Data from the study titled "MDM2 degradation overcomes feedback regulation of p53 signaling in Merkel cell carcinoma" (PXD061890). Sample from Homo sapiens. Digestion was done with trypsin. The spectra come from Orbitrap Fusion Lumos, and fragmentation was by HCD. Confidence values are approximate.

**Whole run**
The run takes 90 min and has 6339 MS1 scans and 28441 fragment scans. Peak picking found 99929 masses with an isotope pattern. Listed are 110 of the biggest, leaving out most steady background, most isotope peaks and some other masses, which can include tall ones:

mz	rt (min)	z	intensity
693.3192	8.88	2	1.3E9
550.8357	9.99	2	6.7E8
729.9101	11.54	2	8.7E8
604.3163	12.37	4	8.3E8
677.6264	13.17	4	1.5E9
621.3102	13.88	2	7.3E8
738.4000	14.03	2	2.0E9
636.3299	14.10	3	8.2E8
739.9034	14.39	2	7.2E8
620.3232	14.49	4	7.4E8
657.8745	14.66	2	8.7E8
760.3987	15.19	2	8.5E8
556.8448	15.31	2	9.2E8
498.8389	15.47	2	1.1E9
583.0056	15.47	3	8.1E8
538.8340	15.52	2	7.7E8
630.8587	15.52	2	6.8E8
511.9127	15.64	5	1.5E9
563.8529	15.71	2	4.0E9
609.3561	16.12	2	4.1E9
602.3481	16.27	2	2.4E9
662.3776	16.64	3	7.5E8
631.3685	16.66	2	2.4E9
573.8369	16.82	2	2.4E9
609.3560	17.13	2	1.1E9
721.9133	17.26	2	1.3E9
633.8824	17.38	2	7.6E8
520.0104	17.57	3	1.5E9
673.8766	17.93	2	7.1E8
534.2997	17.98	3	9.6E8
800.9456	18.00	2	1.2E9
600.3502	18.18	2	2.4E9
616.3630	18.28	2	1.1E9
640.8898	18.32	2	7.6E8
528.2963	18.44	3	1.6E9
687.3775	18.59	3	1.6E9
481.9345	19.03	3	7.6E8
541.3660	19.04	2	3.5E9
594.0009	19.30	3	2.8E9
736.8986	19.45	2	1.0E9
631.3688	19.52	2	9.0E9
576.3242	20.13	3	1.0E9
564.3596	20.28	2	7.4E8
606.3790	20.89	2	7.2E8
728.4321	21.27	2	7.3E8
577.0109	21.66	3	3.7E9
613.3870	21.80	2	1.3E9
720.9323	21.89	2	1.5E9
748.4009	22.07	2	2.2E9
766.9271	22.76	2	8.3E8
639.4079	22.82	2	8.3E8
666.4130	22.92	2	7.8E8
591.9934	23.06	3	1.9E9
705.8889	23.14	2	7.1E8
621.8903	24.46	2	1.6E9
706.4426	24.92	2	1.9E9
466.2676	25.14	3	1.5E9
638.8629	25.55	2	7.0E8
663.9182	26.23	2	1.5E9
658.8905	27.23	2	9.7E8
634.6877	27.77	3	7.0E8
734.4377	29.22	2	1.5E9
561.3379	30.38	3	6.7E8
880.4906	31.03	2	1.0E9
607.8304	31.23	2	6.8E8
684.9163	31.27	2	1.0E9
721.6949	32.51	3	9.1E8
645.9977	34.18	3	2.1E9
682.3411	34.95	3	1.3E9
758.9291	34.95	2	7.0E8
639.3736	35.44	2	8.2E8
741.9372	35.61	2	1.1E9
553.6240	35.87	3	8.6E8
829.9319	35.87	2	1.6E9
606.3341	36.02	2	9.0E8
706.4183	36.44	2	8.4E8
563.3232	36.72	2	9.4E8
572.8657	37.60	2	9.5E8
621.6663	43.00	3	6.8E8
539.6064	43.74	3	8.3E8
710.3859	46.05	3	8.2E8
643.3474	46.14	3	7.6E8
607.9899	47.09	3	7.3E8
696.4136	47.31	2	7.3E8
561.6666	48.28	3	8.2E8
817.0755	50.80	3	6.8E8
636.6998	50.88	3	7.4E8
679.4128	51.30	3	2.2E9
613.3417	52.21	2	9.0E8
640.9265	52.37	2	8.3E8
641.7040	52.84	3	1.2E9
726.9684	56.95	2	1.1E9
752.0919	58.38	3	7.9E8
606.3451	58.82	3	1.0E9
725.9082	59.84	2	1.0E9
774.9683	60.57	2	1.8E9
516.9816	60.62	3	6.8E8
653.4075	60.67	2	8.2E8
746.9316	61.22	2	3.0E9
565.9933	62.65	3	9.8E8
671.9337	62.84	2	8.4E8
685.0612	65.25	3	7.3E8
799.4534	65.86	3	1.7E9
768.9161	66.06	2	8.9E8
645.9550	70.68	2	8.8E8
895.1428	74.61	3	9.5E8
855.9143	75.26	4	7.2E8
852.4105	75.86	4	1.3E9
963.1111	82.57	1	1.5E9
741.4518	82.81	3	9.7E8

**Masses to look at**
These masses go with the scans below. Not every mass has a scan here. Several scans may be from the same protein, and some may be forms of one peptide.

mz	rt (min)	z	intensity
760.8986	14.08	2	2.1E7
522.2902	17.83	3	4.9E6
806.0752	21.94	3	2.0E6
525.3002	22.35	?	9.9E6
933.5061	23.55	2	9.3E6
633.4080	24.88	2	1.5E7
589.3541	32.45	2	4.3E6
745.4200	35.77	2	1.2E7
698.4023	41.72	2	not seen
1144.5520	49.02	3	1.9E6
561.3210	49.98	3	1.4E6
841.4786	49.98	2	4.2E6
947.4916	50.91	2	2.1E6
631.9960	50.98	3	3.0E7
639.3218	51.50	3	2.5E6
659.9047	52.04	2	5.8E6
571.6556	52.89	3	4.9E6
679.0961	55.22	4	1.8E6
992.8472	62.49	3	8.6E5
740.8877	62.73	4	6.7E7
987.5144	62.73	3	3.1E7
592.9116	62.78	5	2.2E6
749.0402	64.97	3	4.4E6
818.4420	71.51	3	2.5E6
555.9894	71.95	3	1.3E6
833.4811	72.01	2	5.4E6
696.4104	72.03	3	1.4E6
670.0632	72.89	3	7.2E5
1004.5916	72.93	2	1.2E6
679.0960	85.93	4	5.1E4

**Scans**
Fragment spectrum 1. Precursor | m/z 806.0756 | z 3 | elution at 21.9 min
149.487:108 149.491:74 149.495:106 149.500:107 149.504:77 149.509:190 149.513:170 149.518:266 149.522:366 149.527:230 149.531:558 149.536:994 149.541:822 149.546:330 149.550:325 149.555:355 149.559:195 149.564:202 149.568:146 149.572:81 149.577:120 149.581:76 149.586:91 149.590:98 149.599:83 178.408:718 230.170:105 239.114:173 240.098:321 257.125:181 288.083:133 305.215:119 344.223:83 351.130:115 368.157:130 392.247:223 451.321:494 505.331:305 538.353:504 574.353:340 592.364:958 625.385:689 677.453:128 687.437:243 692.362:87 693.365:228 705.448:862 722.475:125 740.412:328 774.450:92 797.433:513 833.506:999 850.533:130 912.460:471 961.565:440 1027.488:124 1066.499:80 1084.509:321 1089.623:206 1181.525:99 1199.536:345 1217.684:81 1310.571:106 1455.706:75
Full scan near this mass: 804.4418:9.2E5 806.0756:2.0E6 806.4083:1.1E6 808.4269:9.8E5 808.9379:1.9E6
Interpretation: [TMTpro]-SLSLQQQQDGDN[Deamidated]GDSSK[TMTpro]
Match confidence: 99%
Source protein: Ubiquitin carboxyl-terminal hydrolase 47 (USP47, Q96K76)
Annotation: 451.32 -> y1, 538.35 -> y2, 625.39 -> y3, 740.41 -> y4, 797.43 -> y5, 912.46 -> y6, 1027.49 -> y7, 1084.51 -> y8, 1199.54 -> y9, 392.25 -> b1, 505.33 -> b2, 592.36 -> b3, 705.45 -> b4, 833.51 -> b5, 961.57 -> b6, 1089.62 -> b7, 1217.68 -> b8, 1066.50 -> y8-H2O, 1181.53 -> y9-H2O, 1310.57 -> y10-NH3, 574.35 -> b3-H2O, 687.44 -> b4-H2O, 677.45 -> a4, 257.13 -> internal QQ, 288.08 -> internal DGD, 305.22 -> intact tag

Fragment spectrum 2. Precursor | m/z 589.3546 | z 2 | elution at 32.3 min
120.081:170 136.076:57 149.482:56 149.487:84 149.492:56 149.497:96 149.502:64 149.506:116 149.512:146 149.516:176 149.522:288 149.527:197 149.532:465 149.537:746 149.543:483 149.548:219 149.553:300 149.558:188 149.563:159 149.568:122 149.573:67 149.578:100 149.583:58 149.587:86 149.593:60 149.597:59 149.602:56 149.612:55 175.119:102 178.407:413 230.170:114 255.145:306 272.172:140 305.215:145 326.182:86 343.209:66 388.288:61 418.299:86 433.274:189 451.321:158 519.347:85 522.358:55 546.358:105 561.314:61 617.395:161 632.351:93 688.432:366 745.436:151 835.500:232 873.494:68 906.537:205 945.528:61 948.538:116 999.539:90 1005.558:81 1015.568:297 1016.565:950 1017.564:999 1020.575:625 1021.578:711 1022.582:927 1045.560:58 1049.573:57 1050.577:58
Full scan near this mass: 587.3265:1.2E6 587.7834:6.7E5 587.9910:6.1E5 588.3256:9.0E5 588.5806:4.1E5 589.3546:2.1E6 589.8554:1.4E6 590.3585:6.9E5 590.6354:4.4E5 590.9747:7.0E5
Interpretation: [TMTpro]-QLAAFAPR
Match confidence: 99%
Source protein: Transmembrane protein 201 (TMEM201, Q5SNT2)
Annotation: 175.12 -> y1, 272.17 -> y2, 343.21 -> y3, 561.31 -> y5, 632.35 -> y6, 745.44 -> y7, 433.27 -> b1, 546.36 -> b2, 617.40 -> b3, 688.43 -> b4, 835.50 -> b5, 906.54 -> b6, 255.15 -> y2-NH3, 326.18 -> y3-NH3, 120.08 -> immonium F, 305.22 -> intact tag

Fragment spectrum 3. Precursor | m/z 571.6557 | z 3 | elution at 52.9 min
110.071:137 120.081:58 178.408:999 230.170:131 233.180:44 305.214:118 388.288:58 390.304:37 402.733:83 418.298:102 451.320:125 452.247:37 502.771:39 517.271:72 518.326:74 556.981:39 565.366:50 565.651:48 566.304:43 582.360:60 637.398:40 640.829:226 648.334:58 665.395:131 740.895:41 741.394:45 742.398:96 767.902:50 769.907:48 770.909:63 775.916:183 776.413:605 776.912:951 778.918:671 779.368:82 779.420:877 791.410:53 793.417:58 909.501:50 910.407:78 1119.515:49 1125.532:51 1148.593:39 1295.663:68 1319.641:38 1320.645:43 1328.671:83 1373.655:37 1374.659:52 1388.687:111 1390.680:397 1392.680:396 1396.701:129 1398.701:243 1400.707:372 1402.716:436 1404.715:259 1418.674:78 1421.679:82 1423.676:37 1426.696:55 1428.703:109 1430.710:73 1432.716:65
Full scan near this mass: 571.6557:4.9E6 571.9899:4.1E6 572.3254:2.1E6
Interpretation: no confident match

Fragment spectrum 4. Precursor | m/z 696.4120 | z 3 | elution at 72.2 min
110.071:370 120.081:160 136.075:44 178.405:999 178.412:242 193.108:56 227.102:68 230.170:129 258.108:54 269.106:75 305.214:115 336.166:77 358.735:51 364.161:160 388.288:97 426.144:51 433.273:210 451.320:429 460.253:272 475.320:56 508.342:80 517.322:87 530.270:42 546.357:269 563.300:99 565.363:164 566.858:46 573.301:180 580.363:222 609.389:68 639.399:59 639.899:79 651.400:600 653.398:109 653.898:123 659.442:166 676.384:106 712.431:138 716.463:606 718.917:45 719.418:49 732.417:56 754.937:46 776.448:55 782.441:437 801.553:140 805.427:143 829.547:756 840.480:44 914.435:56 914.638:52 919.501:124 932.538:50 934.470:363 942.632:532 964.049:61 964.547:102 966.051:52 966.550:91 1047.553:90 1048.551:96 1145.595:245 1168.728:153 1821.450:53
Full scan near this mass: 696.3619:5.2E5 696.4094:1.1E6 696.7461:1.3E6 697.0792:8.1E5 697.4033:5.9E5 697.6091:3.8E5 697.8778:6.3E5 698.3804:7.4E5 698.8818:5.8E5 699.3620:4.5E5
Interpretation: [TMTpro]-QLLGLLPEHMAEK[TMTpro]
Match confidence: 99%
Source protein: Transmembrane protein 201 (TMEM201, Q5SNT2)
Annotation: 451.32 -> y1, 580.36 -> y2, 651.40 -> y3, 782.44 -> y4, 919.50 -> y5, 460.25 -> y5 2+, 1048.55 -> y6, 1145.60 -> y7, 573.30 -> y7 2+, 433.27 -> b1, 546.36 -> b2, 659.44 -> b3, 716.46 -> b4, 829.55 -> b5, 942.63 -> b6, 1168.73 -> b8, 653.40 -> b9 2+, 718.92 -> b10 2+, 801.55 -> a5, 914.64 -> a6, 227.10 -> internal PE, 269.11 -> internal HM, 364.16 -> internal PEH, 110.07 -> immonium H, 305.21 -> intact tag, 653.90 -> b9 2+ isotope, 719.42 -> b10 2+ isotope

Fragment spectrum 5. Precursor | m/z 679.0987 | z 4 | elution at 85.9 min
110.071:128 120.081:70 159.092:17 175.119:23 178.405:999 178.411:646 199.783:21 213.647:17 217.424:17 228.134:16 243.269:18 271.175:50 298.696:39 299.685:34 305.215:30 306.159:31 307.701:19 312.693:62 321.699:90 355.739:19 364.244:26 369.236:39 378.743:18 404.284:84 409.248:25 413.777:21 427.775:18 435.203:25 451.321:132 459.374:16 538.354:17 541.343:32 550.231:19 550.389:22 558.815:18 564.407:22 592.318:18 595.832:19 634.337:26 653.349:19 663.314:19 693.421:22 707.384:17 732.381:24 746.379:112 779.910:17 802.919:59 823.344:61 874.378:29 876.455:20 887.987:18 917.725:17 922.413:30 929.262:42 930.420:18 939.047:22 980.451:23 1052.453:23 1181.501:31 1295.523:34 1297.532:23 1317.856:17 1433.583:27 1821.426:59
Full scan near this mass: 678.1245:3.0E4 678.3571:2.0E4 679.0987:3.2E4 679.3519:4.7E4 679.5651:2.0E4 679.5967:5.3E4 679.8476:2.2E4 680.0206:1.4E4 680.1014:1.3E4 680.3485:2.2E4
Interpretation: [TMTpro]-VHTIVISVQHDEEVC[Carbamidomethyl]LDEMR
Match confidence: 99%
Source protein: S-adenosylmethionine synthase isoform type-2 (MAT2A, P31153)
Annotation: 175.12 -> y1, 306.16 -> y2, 435.20 -> y3, 550.23 -> y4, 663.31 -> y5, 823.34 -> y6, 922.41 -> y7, 1295.52 -> y10, 930.42 -> y15 2+, 404.28 -> b1, 541.34 -> b2, 271.18 -> b2 2+, 321.70 -> b3 2+, 427.78 -> b5 2+, 312.69 -> b3-H2O 2+, 369.24 -> b4-H2O 2+, 110.07 -> immonium H, 305.22 -> intact tag

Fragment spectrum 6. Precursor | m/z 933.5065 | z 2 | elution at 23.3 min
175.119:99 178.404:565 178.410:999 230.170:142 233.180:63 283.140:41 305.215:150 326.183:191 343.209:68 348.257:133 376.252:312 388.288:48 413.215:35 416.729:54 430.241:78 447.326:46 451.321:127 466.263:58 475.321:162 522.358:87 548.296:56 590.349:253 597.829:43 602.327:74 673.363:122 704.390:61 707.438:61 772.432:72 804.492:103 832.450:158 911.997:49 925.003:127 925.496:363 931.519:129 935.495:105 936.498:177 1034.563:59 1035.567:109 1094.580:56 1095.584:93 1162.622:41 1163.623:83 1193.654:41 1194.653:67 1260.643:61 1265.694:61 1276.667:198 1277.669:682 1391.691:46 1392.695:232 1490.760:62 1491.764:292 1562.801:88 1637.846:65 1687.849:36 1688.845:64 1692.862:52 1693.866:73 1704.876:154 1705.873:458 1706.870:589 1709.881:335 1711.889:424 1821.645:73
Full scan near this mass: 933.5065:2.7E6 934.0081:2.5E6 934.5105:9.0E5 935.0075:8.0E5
Interpretation: [TMTpro]-AVDNQVYVATASPAR
Match confidence: 99%
Source protein: Omega-amidase NIT2 (NIT2, Q9NQR4)
Annotation: 175.12 -> y1, 343.21 -> y3, 430.24 -> y4, 602.33 -> y6, 673.36 -> y7, 772.43 -> y8, 935.50 -> y9, 1034.56 -> y10, 1162.62 -> y11, 1276.67 -> y12, 1391.69 -> y13, 1490.76 -> y14, 376.25 -> b1, 475.32 -> b2, 590.35 -> b3, 704.39 -> b4, 832.45 -> b5, 931.52 -> b6, 1094.58 -> b7, 1193.65 -> b8, 326.18 -> y3-NH3, 413.22 -> y4-NH3, 348.26 -> a1, 447.33 -> a2, 305.22 -> intact tag

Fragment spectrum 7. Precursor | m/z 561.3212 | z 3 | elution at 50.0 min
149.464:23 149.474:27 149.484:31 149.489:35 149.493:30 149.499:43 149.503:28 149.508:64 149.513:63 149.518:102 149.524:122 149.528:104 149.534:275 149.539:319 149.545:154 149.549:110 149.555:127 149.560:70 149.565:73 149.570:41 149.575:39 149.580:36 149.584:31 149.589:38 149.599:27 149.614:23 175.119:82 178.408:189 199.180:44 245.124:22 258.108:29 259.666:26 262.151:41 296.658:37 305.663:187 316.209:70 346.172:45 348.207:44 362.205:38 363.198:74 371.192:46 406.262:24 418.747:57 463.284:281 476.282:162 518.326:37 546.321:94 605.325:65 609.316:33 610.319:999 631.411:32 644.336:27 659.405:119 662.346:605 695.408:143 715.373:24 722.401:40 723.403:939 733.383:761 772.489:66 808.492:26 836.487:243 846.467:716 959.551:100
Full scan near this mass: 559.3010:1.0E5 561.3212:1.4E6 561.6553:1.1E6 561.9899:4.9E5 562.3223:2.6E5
Interpretation: [TMTpro]-TGM[Oxidation]ILLAGEITSR
Match confidence: 99%
Source protein: S-adenosylmethionine synthase isoform type-2 (MAT2A, P31153)
Annotation: 175.12 -> y1, 262.15 -> y2, 363.20 -> y3, 476.28 -> y4, 605.33 -> y5, 662.35 -> y6, 733.38 -> y7, 846.47 -> y8, 959.55 -> y9, 406.26 -> b1, 463.28 -> b2, 610.32 -> b3, 723.40 -> b4, 836.49 -> b5, 245.12 -> y2-NH3, 346.17 -> y3-NH3, 644.34 -> y6-H2O, 715.37 -> y7-H2O, 546.32 -> b3-CH4SO, 659.41 -> b4-CH4SO, 772.49 -> b5-CH4SO, 695.41 -> a4, 808.49 -> a5, 258.11 -> internal AGE, 371.19 -> internal LAGE

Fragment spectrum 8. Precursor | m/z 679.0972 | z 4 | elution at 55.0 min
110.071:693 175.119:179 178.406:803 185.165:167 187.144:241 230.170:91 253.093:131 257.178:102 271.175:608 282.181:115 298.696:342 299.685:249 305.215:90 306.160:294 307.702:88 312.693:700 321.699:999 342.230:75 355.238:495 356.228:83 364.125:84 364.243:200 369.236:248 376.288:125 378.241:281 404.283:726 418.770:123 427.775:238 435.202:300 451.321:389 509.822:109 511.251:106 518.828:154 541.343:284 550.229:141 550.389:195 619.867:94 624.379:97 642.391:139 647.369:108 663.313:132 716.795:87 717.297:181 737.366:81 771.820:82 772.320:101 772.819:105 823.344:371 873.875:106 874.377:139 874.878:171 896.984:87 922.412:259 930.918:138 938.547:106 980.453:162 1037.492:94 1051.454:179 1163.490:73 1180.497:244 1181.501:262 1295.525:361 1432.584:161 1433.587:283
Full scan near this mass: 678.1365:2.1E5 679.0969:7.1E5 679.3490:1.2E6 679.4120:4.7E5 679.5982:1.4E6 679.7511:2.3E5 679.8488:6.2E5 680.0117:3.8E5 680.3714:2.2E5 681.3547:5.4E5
Same precursor as scan 5, but 31 min earlier. Recurring here: scan 5's y1, y2, y3, y4, y5, y6, y7 and y10.
Interpretation: [TMTpro]-VHTIVISVQHDEEVC[Carbamidomethyl]LDEMR
Match confidence: 99%
Source protein: S-adenosylmethionine synthase isoform type-2 (MAT2A, P31153)
Annotation: 175.12 -> y1, 306.16 -> y2, 435.20 -> y3, 550.23 -> y4, 663.31 -> y5, 823.34 -> y6, 922.41 -> y7, 1051.45 -> y8, 1180.50 -> y9, 1295.53 -> y10, 1432.58 -> y11, 716.80 -> y11 2+, 873.88 -> y14 2+, 404.28 -> b1, 541.34 -> b2, 271.18 -> b2 2+, 642.39 -> b3, 321.70 -> b3 2+, 378.24 -> b4 2+, 427.78 -> b5 2+, 771.82 -> y12-H2O 2+, 624.38 -> b3-H2O, 312.69 -> b3-H2O 2+, 369.24 -> b4-H2O 2+, 418.77 -> b5-H2O 2+, 518.83 -> b7-H2O 2+, 376.29 -> a1, 253.09 -> internal HD, 110.07 -> immonium H, 305.22 -> intact tag, 772.32 -> y12-H2O 2+ isotope, 772.82 -> y12-H2O 2+ 2nd isotope, 874.38 -> y14 2+ isotope, 874.88 -> y14 2+ 2nd isotope, 1181.50 -> y9 isotope

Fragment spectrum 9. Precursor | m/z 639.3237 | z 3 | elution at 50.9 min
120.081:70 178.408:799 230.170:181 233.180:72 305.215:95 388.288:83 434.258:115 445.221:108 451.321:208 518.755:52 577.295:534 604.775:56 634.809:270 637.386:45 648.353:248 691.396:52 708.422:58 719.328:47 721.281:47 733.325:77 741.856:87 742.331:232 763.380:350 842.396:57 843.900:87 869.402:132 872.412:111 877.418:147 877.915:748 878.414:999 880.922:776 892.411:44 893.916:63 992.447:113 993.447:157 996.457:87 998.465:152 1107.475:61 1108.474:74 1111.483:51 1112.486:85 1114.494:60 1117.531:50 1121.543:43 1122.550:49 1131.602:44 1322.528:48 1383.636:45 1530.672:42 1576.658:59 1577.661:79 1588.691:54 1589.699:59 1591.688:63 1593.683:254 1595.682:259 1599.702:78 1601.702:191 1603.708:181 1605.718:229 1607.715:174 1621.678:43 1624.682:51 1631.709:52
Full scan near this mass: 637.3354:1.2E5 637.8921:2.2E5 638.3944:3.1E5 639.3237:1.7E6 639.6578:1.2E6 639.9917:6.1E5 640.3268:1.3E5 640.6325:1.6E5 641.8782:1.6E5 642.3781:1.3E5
Interpretation: [TMTpro]-EVDDFFEQEK[TMTpro] and a sodium ion in place of a proton (+21.982 Da), position not fixed by the fragments
Match confidence: 90%
Source protein: Sorting nexin-5 (SNX5, Q9Y5X3)
Annotation: 451.32 -> y1, 708.42 -> y3, 577.30 -> y6 2+, 634.81 -> y7 2+, 1383.64 -> y8, 741.86 -> y9 2+, 434.26 -> b1, 648.35 -> b3, 763.38 -> b4, 691.40 -> y3-NH3, 120.08 -> immonium F, 305.22 -> intact tag

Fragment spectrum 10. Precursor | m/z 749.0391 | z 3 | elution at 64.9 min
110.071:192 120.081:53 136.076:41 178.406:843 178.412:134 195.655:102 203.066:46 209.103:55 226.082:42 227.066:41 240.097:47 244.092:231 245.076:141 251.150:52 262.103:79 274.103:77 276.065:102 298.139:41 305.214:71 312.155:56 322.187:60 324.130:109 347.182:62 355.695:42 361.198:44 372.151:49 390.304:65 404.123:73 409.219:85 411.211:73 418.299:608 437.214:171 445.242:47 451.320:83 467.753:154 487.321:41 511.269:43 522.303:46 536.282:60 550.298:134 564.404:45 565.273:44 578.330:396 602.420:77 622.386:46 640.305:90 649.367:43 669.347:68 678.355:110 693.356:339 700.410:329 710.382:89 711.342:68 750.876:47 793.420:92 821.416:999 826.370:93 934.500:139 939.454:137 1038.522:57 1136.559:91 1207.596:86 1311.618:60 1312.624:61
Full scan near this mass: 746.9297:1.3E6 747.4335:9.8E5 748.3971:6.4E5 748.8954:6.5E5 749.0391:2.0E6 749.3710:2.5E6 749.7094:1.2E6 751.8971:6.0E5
Interpretation: [TMTpro]-IC[Carbamidomethyl]DQISDAVLDAHLQQD
Match confidence: 99%
Source protein: S-adenosylmethionine synthase isoform type-2 (MAT2A, P31153)
Annotation: 262.10 -> y2, 640.31 -> y5, 711.34 -> y6, 826.37 -> y7, 939.45 -> y8, 1038.52 -> y9, 1311.62 -> y12, 418.30 -> b1, 578.33 -> b2, 693.36 -> b3, 821.42 -> b4, 934.50 -> b5, 1136.56 -> b7, 1207.60 -> b8, 244.09 -> y2-H2O, 245.08 -> y2-NH3, 372.15 -> y3-H2O, 390.30 -> a1, 793.42 -> a4, 203.07 -> internal SD, 209.10 -> internal AH, 251.15 -> internal HL, 274.10 -> internal SDA, 276.07 -> internal C[Carbamidomethyl]D, 322.19 -> internal AHL, 324.13 -> internal DAH, 404.12 -> internal C[Carbamidomethyl]DQ, 437.21 -> internal LDAH, 110.07 -> immonium H, 305.21 -> intact tag, 1312.62 -> y12 isotope

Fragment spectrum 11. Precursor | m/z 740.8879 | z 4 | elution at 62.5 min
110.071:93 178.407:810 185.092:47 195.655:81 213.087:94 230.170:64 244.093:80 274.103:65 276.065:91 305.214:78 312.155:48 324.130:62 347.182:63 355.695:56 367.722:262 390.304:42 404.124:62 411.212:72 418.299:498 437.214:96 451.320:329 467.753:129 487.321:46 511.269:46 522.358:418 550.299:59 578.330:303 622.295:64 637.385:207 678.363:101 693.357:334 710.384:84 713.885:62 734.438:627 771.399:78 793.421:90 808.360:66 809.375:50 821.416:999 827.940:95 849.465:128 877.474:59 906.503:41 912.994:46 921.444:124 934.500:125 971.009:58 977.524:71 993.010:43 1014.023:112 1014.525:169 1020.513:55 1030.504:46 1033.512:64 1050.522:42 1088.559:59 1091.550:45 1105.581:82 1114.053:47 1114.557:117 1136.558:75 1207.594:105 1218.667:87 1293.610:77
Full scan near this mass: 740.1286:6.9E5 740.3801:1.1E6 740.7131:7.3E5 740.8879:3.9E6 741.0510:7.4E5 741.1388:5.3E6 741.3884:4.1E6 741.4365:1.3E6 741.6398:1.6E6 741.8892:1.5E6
Relative to scan 10, the neutral mass is about 715.43 Da heavier. The peaks in common include scan 10's b1, b2, b3, b4, b5, b7 and b8. Moved by the same mass: scan 10's y2 to 977.52 (y6 here).
Interpretation: [TMTpro]-IC[Carbamidomethyl]DQISDAVLDAHLQQDPDAK[TMTpro]
Match confidence: 99%
Source protein: S-adenosylmethionine synthase isoform type-2 (MAT2A, P31153)
Annotation: 451.32 -> y1, 522.36 -> y2, 637.39 -> y3, 734.44 -> y4, 367.72 -> y4 2+, 849.47 -> y5, 977.52 -> y6, 1105.58 -> y7, 1218.67 -> y8, 678.36 -> y9 2+, 713.89 -> y10 2+, 771.40 -> y11 2+, 827.94 -> y12 2+, 877.47 -> y13 2+, 912.99 -> y14 2+, 1014.02 -> y16 2+, 418.30 -> b1, 578.33 -> b2, 693.36 -> b3, 821.42 -> b4, 934.50 -> b5, 1136.56 -> b7, 1207.59 -> b8, 1114.05 -> b17 2+, 1088.56 -> y7-NH3, 390.30 -> a1, 793.42 -> a4, 906.50 -> a5, 185.09 -> internal DP-CO, 213.09 -> internal DP, 244.09 -> internal DQ, 274.10 -> internal SDA, 276.07 -> internal C[Carbamidomethyl]D, 324.13 -> internal DAH, 404.12 -> internal C[Carbamidomethyl]DQ, 437.21 -> internal LDAH, 110.07 -> immonium H, 305.21 -> intact tag, 1014.53 -> y16 2+ isotope, 1114.56 -> b17 2+ isotope

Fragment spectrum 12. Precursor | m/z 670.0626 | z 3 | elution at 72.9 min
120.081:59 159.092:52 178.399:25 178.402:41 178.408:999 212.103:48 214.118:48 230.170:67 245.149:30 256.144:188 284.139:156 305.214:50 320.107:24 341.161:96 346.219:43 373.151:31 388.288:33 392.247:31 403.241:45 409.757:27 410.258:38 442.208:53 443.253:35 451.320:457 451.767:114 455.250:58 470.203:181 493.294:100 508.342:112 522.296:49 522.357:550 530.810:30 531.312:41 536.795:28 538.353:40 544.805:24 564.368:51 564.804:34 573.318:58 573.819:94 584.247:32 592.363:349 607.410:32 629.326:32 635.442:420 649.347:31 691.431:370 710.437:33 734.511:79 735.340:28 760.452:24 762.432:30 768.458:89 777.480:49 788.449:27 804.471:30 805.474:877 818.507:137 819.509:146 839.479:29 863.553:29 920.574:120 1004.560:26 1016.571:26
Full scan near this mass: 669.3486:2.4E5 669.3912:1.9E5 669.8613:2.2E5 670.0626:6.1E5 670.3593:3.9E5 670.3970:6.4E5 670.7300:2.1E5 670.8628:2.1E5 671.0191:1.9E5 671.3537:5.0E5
Interpretation: [TMTpro]-STVVNPWGEVLAK[TMTpro]
Match confidence: 99%
Source protein: Omega-amidase NIT2 (NIT2, Q9NQR4)
Annotation: 451.32 -> y1, 522.36 -> y2, 635.44 -> y3, 734.51 -> y4, 863.55 -> y5, 920.57 -> y6, 392.25 -> b1, 493.29 -> b2, 592.36 -> b3, 691.43 -> b4, 805.47 -> b5, 788.45 -> b5-NH3, 564.37 -> a3, 777.48 -> a5, 212.10 -> internal NP, 214.12 -> internal VN, 256.14 -> internal PW-CO, 284.14 -> internal PW, 341.16 -> internal PWG, 373.15 -> internal WGE, 470.20 -> internal PWGE, 159.09 -> immonium W, 305.21 -> intact tag

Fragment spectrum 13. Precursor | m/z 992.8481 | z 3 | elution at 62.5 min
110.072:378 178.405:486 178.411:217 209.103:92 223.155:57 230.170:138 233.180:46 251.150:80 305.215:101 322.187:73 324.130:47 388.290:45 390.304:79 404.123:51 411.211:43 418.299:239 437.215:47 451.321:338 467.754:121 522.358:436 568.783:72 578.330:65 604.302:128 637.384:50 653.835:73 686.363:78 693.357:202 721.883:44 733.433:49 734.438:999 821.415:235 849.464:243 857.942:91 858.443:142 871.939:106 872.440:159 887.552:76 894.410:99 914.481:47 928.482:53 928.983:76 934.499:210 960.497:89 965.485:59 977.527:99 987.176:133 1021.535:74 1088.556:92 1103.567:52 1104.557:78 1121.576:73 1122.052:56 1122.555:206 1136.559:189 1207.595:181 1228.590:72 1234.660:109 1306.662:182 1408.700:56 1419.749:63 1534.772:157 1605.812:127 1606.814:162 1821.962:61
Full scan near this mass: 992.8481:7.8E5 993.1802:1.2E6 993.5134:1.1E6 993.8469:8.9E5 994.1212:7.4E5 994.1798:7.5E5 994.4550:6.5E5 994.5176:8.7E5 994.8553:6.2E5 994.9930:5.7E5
Interpretation: no confident match

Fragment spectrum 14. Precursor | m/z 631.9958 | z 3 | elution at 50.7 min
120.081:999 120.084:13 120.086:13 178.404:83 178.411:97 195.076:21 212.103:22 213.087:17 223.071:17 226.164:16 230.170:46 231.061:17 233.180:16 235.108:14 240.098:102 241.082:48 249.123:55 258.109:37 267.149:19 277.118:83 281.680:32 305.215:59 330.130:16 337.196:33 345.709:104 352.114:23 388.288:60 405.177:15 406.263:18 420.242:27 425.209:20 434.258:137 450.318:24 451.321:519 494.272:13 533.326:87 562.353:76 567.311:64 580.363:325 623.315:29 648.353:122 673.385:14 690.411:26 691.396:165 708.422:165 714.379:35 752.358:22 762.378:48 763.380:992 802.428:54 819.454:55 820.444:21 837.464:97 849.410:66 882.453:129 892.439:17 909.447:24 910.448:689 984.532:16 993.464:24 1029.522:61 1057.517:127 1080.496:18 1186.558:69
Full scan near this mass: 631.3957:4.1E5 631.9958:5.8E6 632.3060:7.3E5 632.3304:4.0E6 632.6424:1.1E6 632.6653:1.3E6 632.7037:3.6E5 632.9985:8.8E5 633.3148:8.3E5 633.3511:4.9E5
Relative to scan 9, this peptide measures about 21.98 Da lighter. Shared peaks include that scan's b1, b3, b4, y1 and y3.
Interpretation: [TMTpro]-EVDDFFEQEK[TMTpro]
Match confidence: 99%
Source protein: Sorting nexin-5 (SNX5, Q9Y5X3)
Annotation: 451.32 -> y1, 226.16 -> y1 2+, 580.36 -> y2, 708.42 -> y3, 837.46 -> y4, 984.53 -> y5, 434.26 -> b1, 533.33 -> b2, 648.35 -> b3, 763.38 -> b4, 910.45 -> b5, 1057.52 -> b6, 1186.56 -> b7, 562.35 -> y2-H2O, 281.68 -> y2-H2O 2+, 690.41 -> y3-H2O, 691.40 -> y3-NH3, 345.71 -> y3-H2O 2+, 819.45 -> y4-H2O, 820.44 -> y4-NH3, 892.44 -> b5-H2O, 406.26 -> a1, 882.45 -> a5, 1029.52 -> a6, 231.06 -> internal DD, 240.10 -> internal EQ-H2O, 249.12 -> internal FE-CO, 258.11 -> internal EQ, 277.12 -> internal FE, 330.13 -> internal VDD, 405.18 -> internal FEQ, 120.08 -> immonium F, 305.22 -> intact tag

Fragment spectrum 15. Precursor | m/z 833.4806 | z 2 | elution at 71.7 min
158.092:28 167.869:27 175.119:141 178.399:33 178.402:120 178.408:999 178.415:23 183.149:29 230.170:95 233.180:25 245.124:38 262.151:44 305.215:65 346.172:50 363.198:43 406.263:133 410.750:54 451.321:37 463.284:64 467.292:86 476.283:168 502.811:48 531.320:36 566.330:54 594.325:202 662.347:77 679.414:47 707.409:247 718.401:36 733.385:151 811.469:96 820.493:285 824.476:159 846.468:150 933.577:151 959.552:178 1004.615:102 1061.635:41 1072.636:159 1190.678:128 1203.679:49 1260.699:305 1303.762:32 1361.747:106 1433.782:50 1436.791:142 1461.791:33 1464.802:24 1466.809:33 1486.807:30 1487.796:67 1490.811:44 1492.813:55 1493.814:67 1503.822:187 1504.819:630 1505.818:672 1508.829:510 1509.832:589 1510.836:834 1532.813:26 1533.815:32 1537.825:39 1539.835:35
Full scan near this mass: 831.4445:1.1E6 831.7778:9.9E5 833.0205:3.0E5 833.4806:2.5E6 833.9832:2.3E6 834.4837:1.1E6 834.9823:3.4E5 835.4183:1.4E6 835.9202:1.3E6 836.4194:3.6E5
Compared with scan 7, the neutral mass is about 16.00 Da lighter. The peaks in common include scan 7's y1, y2, y3, y4, y6, y7, y8 and y9. Moved by the same mass: scan 7's b3 to 594.33, b4 to 707.41, b5 to 820.49.
Interpretation: [TMTpro]-TGMILLAGEITSR
Match confidence: 99%
Source protein: S-adenosylmethionine synthase isoform type-2 (MAT2A, P31153)
Annotation: 175.12 -> y1, 262.15 -> y2, 363.20 -> y3, 476.28 -> y4, 662.35 -> y6, 733.39 -> y7, 846.47 -> y8, 959.55 -> y9, 1072.64 -> y10, 1203.68 -> y11, 1260.70 -> y12, 406.26 -> b1, 463.28 -> b2, 594.33 -> b3, 707.41 -> b4, 820.49 -> b5, 933.58 -> b6, 1004.62 -> b7, 1061.64 -> b8, 1190.68 -> b9, 1303.76 -> b10, 158.09 -> y1-NH3, 245.12 -> y2-NH3, 346.17 -> y3-NH3, 566.33 -> a3, 679.41 -> a4, 824.48 -> p-H2O 2+, 305.22 -> intact tag

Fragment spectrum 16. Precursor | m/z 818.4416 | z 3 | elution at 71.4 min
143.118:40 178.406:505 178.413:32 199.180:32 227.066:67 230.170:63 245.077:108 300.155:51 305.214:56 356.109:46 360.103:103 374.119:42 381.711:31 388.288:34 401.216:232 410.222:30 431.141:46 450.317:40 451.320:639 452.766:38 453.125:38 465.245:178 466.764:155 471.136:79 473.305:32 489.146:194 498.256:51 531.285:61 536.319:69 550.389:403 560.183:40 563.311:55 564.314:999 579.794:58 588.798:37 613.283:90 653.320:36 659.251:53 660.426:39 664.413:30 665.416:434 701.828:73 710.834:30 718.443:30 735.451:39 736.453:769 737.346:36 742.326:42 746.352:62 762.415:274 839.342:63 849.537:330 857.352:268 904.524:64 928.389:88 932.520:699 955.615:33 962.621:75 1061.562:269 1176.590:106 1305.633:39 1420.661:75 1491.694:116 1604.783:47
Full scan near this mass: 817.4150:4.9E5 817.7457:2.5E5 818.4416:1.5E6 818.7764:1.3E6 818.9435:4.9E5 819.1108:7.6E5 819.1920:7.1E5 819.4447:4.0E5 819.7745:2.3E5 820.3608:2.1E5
Interpretation: [TMTpro]-C[Carbamidomethyl]VPTGIEDEDALIADVK[TMTpro]
Match confidence: 99%
Source protein: Lysine-specific demethylase 2A (KDM2A, Q9Y2K7)
Annotation: 451.32 -> y1, 550.39 -> y2, 665.42 -> y3, 736.45 -> y4, 849.54 -> y5, 962.62 -> y6, 465.25 -> b1, 564.31 -> b2, 762.42 -> b4, 932.52 -> b6, 1061.56 -> b7, 1176.59 -> b8, 1305.63 -> b9, 1420.66 -> b10, 1491.69 -> b11, 1604.78 -> b12, 718.44 -> y4-H2O, 473.31 -> y6-NH3 2+, 536.32 -> a2, 904.52 -> a6, 227.07 -> internal ED-H2O, 245.08 -> internal ED, 300.16 -> internal GIE, 356.11 -> internal EDE-H2O, 360.10 -> internal DED, 374.12 -> internal EDE, 431.14 -> internal DEDA, 489.15 -> internal EDED, 498.26 -> internal PTGIE, 613.28 -> internal PTGIED, 305.21 -> intact tag

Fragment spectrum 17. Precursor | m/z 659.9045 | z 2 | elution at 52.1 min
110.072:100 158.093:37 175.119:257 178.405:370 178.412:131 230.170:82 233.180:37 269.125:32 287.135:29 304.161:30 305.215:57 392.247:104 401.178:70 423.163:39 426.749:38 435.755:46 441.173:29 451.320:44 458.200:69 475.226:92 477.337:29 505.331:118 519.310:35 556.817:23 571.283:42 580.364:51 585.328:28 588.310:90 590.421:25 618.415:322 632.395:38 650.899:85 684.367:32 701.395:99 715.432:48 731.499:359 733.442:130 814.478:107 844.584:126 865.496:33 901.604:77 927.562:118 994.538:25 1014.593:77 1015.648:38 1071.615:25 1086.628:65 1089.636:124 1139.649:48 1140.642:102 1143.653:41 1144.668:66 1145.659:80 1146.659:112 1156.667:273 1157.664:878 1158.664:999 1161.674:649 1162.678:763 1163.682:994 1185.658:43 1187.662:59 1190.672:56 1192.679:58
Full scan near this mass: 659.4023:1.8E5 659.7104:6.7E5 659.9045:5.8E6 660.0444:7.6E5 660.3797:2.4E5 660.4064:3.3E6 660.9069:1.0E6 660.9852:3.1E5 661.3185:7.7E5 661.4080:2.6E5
Interpretation: [TMTpro]-SLLLLGNER
Match confidence: 99%
Source protein: tRNA (guanosine(18)-2'-O)-methyltransferase TARBP1 (TARBP1, Q13395)
Annotation: 175.12 -> y1, 304.16 -> y2, 475.23 -> y4, 588.31 -> y5, 701.40 -> y6, 814.48 -> y7, 927.56 -> y8, 392.25 -> b1, 505.33 -> b2, 618.42 -> b3, 731.50 -> b4, 844.58 -> b5, 901.60 -> b6, 1015.65 -> b7, 158.09 -> y1-NH3, 287.14 -> y2-NH3, 401.18 -> y3-NH3, 458.20 -> y4-NH3, 571.28 -> y5-NH3, 684.37 -> y6-NH3, 477.34 -> a2, 590.42 -> a3, 650.90 -> p-H2O 2+, 305.22 -> intact tag

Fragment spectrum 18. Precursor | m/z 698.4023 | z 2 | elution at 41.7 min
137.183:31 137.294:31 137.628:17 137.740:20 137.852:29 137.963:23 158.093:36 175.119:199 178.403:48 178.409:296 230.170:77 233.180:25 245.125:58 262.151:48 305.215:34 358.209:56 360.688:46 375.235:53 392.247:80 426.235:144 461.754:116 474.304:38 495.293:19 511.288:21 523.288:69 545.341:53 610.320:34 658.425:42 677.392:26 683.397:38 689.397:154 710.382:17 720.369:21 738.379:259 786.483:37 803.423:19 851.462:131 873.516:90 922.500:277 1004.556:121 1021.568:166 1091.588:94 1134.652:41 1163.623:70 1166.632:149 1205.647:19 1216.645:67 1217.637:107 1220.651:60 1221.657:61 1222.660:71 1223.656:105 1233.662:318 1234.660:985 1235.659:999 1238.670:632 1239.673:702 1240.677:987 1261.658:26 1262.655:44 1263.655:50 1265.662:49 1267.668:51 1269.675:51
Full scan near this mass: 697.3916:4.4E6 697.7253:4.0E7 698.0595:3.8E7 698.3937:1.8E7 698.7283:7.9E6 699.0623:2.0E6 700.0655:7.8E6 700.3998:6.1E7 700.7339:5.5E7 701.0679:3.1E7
Interpretation: [TMTpro]-SMSQLAVLSR
Match confidence: 99%
Source protein: Ubiquitin carboxyl-terminal hydrolase 47 (USP47, Q96K76)
Annotation: 175.12 -> y1, 262.15 -> y2, 375.24 -> y3, 474.30 -> y4, 545.34 -> y5, 658.43 -> y6, 786.48 -> y7, 873.52 -> y8, 1004.56 -> y9, 392.25 -> b1, 523.29 -> b2, 610.32 -> b3, 738.38 -> b4, 851.46 -> b5, 922.50 -> b6, 1021.57 -> b7, 1134.65 -> b8, 158.09 -> y1-NH3, 245.13 -> y2-NH3, 358.21 -> y3-NH3, 720.37 -> b4-H2O, 495.29 -> a2, 710.38 -> a4, 689.40 -> p-H2O 2+, 305.22 -> intact tag

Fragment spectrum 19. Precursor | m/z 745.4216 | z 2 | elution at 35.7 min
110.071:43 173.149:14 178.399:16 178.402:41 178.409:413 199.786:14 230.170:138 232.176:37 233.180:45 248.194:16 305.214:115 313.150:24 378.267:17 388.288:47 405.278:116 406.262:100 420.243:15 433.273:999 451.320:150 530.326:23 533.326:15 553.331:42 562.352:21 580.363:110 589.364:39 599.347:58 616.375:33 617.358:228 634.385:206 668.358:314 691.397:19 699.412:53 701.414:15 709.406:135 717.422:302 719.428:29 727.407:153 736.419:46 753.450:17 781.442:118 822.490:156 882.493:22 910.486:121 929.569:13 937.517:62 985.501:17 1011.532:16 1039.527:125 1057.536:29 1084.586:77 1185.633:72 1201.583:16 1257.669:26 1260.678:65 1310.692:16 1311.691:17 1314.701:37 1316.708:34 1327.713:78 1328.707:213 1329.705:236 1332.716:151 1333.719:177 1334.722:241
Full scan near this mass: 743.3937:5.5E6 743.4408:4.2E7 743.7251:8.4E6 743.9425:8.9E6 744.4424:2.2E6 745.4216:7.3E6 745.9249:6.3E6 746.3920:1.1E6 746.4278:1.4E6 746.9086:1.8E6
Interpretation: [TMTpro]-TFDLEEK[TMTpro]
Match confidence: 80%
Other possibilities: [TMTpro]-TFDIEEK[TMTpro] - 20%
The sequence fits with Ile and with Leu.
Source protein: Lysine-specific demethylase 2A (KDM2A, Q9Y2K7) (or a close relative)
Annotation for the first candidate: 451.32 -> y1, 580.36 -> y2, 709.41 -> y3, 822.49 -> y4, 937.52 -> y5, 1084.59 -> y6, 406.26 -> b1, 553.33 -> b2, 668.36 -> b3, 781.44 -> b4, 910.49 -> b5, 1039.53 -> b6, 562.35 -> y2-H2O, 691.40 -> y3-H2O, 378.27 -> a1, 753.45 -> a4, 882.49 -> a5, 1011.53 -> a6, 736.42 -> p-H2O 2+, 305.21 -> intact tag

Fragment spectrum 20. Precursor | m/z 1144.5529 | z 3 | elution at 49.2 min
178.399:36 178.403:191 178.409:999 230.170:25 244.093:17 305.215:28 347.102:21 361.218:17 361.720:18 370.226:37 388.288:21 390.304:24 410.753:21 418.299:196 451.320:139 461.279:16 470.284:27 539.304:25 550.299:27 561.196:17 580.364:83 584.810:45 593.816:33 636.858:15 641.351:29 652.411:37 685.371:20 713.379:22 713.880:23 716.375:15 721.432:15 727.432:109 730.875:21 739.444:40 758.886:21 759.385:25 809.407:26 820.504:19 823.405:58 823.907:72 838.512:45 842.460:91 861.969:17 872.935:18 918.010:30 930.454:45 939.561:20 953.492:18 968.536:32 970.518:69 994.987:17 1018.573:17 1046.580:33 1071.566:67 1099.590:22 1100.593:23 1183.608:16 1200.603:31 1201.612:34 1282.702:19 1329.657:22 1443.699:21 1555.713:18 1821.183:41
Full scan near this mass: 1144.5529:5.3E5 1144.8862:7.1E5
Interpretation: [TMTpro]-LPHSVTC[Carbamidomethyl]SLC[Carbamidomethyl]GEVDQNEETQDFEK[TMTpro] isolated at M+1
Match confidence: 98%
Source protein: Lysine-specific demethylase 2A (KDM2A, Q9Y2K7)
Annotation: 451.32 -> y1, 580.36 -> y2, 727.43 -> y3, 842.46 -> y4, 970.52 -> y5, 1071.57 -> y6, 1200.60 -> y7, 1329.66 -> y8, 1443.70 -> y9, 418.30 -> b1, 652.41 -> b3, 739.44 -> b4, 370.23 -> b4 2+, 838.51 -> b5, 939.56 -> b6, 470.28 -> b6 2+, 1099.59 -> b7, 550.30 -> b7 2+, 593.82 -> b8 2+, 758.89 -> b11 2+, 823.41 -> b12 2+, 872.94 -> b13 2+, 930.45 -> b14 2+, 953.49 -> y5-NH3, 721.43 -> b4-H2O, 361.22 -> b4-H2O 2+, 820.50 -> b5-H2O, 410.75 -> b5-H2O 2+, 461.28 -> b6-H2O 2+, 584.81 -> b8-H2O 2+, 641.35 -> b9-H2O 2+, 390.30 -> a1, 244.09 -> internal DQ, 347.10 -> internal C[Carbamidomethyl]GE, 305.22 -> intact tag, 361.72 -> b4-H2O 2+ isotope, 759.39 -> b11 2+ isotope, 823.91 -> b12 2+ isotope, 1100.59 -> b7 isotope, 1201.61 -> y7 isotope

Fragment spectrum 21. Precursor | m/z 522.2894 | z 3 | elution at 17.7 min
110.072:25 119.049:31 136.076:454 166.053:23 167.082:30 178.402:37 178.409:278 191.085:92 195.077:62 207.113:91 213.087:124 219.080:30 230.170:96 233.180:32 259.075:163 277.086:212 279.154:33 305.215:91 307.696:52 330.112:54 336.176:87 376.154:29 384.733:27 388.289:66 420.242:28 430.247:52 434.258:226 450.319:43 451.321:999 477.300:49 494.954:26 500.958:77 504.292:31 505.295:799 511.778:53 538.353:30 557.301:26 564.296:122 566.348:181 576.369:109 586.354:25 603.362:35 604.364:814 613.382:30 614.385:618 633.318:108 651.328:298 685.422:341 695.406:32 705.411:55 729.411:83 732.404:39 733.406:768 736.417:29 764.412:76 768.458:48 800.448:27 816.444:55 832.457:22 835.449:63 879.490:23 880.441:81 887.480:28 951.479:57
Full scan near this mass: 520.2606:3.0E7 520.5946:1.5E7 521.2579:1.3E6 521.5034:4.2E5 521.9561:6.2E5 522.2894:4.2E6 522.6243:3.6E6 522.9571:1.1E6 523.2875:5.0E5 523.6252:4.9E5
Interpretation: [TMTpro]-EAVEM[Oxidation]AYK[TMTpro]
Match confidence: 99%
Source protein: Ubiquitin carboxyl-terminal hydrolase 47 (USP47, Q96K76)
Annotation: 451.32 -> y1, 614.39 -> y2, 307.70 -> y2 2+, 685.42 -> y3, 832.46 -> y4, 434.26 -> b1, 505.30 -> b2, 604.36 -> b3, 733.41 -> b4, 880.44 -> b5, 951.48 -> b6, 768.46 -> y4-CH4SO, 557.30 -> y7-H2O 2+, 586.35 -> b3-H2O, 816.44 -> b5-CH4SO, 887.48 -> b6-CH4SO, 477.30 -> a2, 576.37 -> a3, 705.41 -> a4, 500.96 -> p-CH4SO 3+, 191.09 -> internal M[Oxidation]A-CO, 219.08 -> internal M[Oxidation]A, 259.08 -> internal EM[Oxidation]-H2O, 277.09 -> internal EM[Oxidation], 376.15 -> internal VEM[Oxidation], 136.08 -> immonium Y, 305.22 -> intact tag

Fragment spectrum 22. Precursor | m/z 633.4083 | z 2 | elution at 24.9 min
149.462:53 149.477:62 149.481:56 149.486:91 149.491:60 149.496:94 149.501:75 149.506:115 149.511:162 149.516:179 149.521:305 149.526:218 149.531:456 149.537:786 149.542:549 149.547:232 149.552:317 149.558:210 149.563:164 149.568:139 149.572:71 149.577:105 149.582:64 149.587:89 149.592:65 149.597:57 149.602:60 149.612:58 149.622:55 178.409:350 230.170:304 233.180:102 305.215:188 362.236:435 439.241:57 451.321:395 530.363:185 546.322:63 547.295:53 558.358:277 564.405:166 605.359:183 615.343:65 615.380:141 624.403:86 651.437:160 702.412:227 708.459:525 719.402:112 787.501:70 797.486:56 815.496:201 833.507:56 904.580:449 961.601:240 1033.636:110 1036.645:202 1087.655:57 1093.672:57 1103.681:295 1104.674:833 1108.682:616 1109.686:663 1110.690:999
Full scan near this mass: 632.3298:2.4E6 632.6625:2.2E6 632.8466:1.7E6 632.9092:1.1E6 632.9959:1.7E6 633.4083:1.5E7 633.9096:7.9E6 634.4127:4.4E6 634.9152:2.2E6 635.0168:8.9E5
Interpretation: [TMTpro]-GPVGSLK[TMTpro]
Match confidence: 99%
Source protein: Ubiquitin carboxyl-terminal hydrolase 47 (USP47, Q96K76)
Annotation: 451.32 -> y1, 564.41 -> y2, 651.44 -> y3, 708.46 -> y4, 904.58 -> y6, 362.24 -> b1, 558.36 -> b3, 615.38 -> b4, 702.41 -> b5, 815.50 -> b6, 797.49 -> b6-H2O, 530.36 -> a3, 787.50 -> a6, 624.40 -> p-H2O 2+, 305.22 -> intact tag

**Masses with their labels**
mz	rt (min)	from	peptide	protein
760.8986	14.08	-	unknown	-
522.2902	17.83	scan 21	[TMTpro]-EAVEM[Oxidation]AYK[TMTpro]	USP47
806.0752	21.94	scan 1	[TMTpro]-SLSLQQQQDGDN[Deamidated]GDSSK[TMTpro]	USP47
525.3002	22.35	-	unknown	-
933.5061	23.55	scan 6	[TMTpro]-AVDNQVYVATASPAR	NIT2
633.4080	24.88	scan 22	[TMTpro]-GPVGSLK[TMTpro]	USP47
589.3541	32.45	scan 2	[TMTpro]-QLAAFAPR	TMEM201
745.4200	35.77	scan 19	[TMTpro]-TFDLEEK[TMTpro] (I or L uncertain)	KDM2A (or a close relative)
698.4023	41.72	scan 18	[TMTpro]-SMSQLAVLSR	USP47
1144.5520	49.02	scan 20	[TMTpro]-LPHSVTC[Carbamidomethyl]SLC[Carbamidomethyl]GEVDQNEETQDFEK[TMTpro] isolated at M+1	KDM2A
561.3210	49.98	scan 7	[TMTpro]-TGM[Oxidation]ILLAGEITSR	MAT2A
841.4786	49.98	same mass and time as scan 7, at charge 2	[TMTpro]-TGM[Oxidation]ILLAGEITSR	MAT2A
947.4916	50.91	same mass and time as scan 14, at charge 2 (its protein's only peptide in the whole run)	[TMTpro]-EVDDFFEQEK[TMTpro]	SNX5 (rests on one peptide)
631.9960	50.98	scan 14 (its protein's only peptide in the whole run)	[TMTpro]-EVDDFFEQEK[TMTpro]	SNX5 (rests on one peptide)
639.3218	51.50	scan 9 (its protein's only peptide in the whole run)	[TMTpro]-EVDDFFEQEK[TMTpro] and a sodium ion in place of a proton (+21.982 Da), position not fixed by the fragments	SNX5 (rests on one peptide)
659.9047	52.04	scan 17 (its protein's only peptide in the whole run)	[TMTpro]-SLLLLGNER	TARBP1 (rests on one peptide)
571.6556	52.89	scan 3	unknown	-
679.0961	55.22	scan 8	[TMTpro]-VHTIVISVQHDEEVC[Carbamidomethyl]LDEMR	MAT2A
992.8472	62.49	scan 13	unknown	-
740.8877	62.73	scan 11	[TMTpro]-IC[Carbamidomethyl]DQISDAVLDAHLQQDPDAK[TMTpro]	MAT2A
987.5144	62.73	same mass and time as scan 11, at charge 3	[TMTpro]-IC[Carbamidomethyl]DQISDAVLDAHLQQDPDAK[TMTpro]	MAT2A
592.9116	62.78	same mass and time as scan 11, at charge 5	[TMTpro]-IC[Carbamidomethyl]DQISDAVLDAHLQQDPDAK[TMTpro]	MAT2A
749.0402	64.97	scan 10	[TMTpro]-IC[Carbamidomethyl]DQISDAVLDAHLQQD	MAT2A
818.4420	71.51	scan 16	[TMTpro]-C[Carbamidomethyl]VPTGIEDEDALIADVK[TMTpro]	KDM2A
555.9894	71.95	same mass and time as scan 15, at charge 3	[TMTpro]-TGMILLAGEITSR	MAT2A
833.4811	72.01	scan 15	[TMTpro]-TGMILLAGEITSR	MAT2A
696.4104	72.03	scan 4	[TMTpro]-QLLGLLPEHMAEK[TMTpro]	TMEM201
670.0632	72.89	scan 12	[TMTpro]-STVVNPWGEVLAK[TMTpro]	NIT2
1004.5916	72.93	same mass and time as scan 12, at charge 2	[TMTpro]-STVVNPWGEVLAK[TMTpro]	NIT2
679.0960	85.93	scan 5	[TMTpro]-VHTIVISVQHDEEVC[Carbamidomethyl]LDEMR	MAT2A

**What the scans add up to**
- Scans 1, 18, 21 and 22: 4 peptides of Ubiquitin carboxyl-terminal hydrolase 47 (USP47, Q96K76). These scans cover residues 636-643, 861-867, 882-898 and 1221-1230 of its 1375 residues.
- Scans 2 and 4: 2 peptides of Transmembrane protein 201 (TMEM201, Q5SNT2). These scans cover residues 134-141 and 273-285 of its 666 residues.
- Scans 5, 7, 8, 10, 11 and 15: 4 peptides of S-adenosylmethionine synthase isoform type-2 (MAT2A, P31153). These scans cover residues 33-53, 62-74 and 200-219 of its 395 residues.
- Scans 6 and 12: 2 peptides of Omega-amidase NIT2 (NIT2, Q9NQR4). These scans cover residues 196-210 and 222-234 of its 276 residues.
- Scans 16, 19 and 20: 3 peptides of Lysine-specific demethylase 2A (KDM2A, Q9Y2K7). These scans cover residues 37-43, 477-493 and 614-637 of its 1162 residues. 1 of the peptides could also come from a close relative.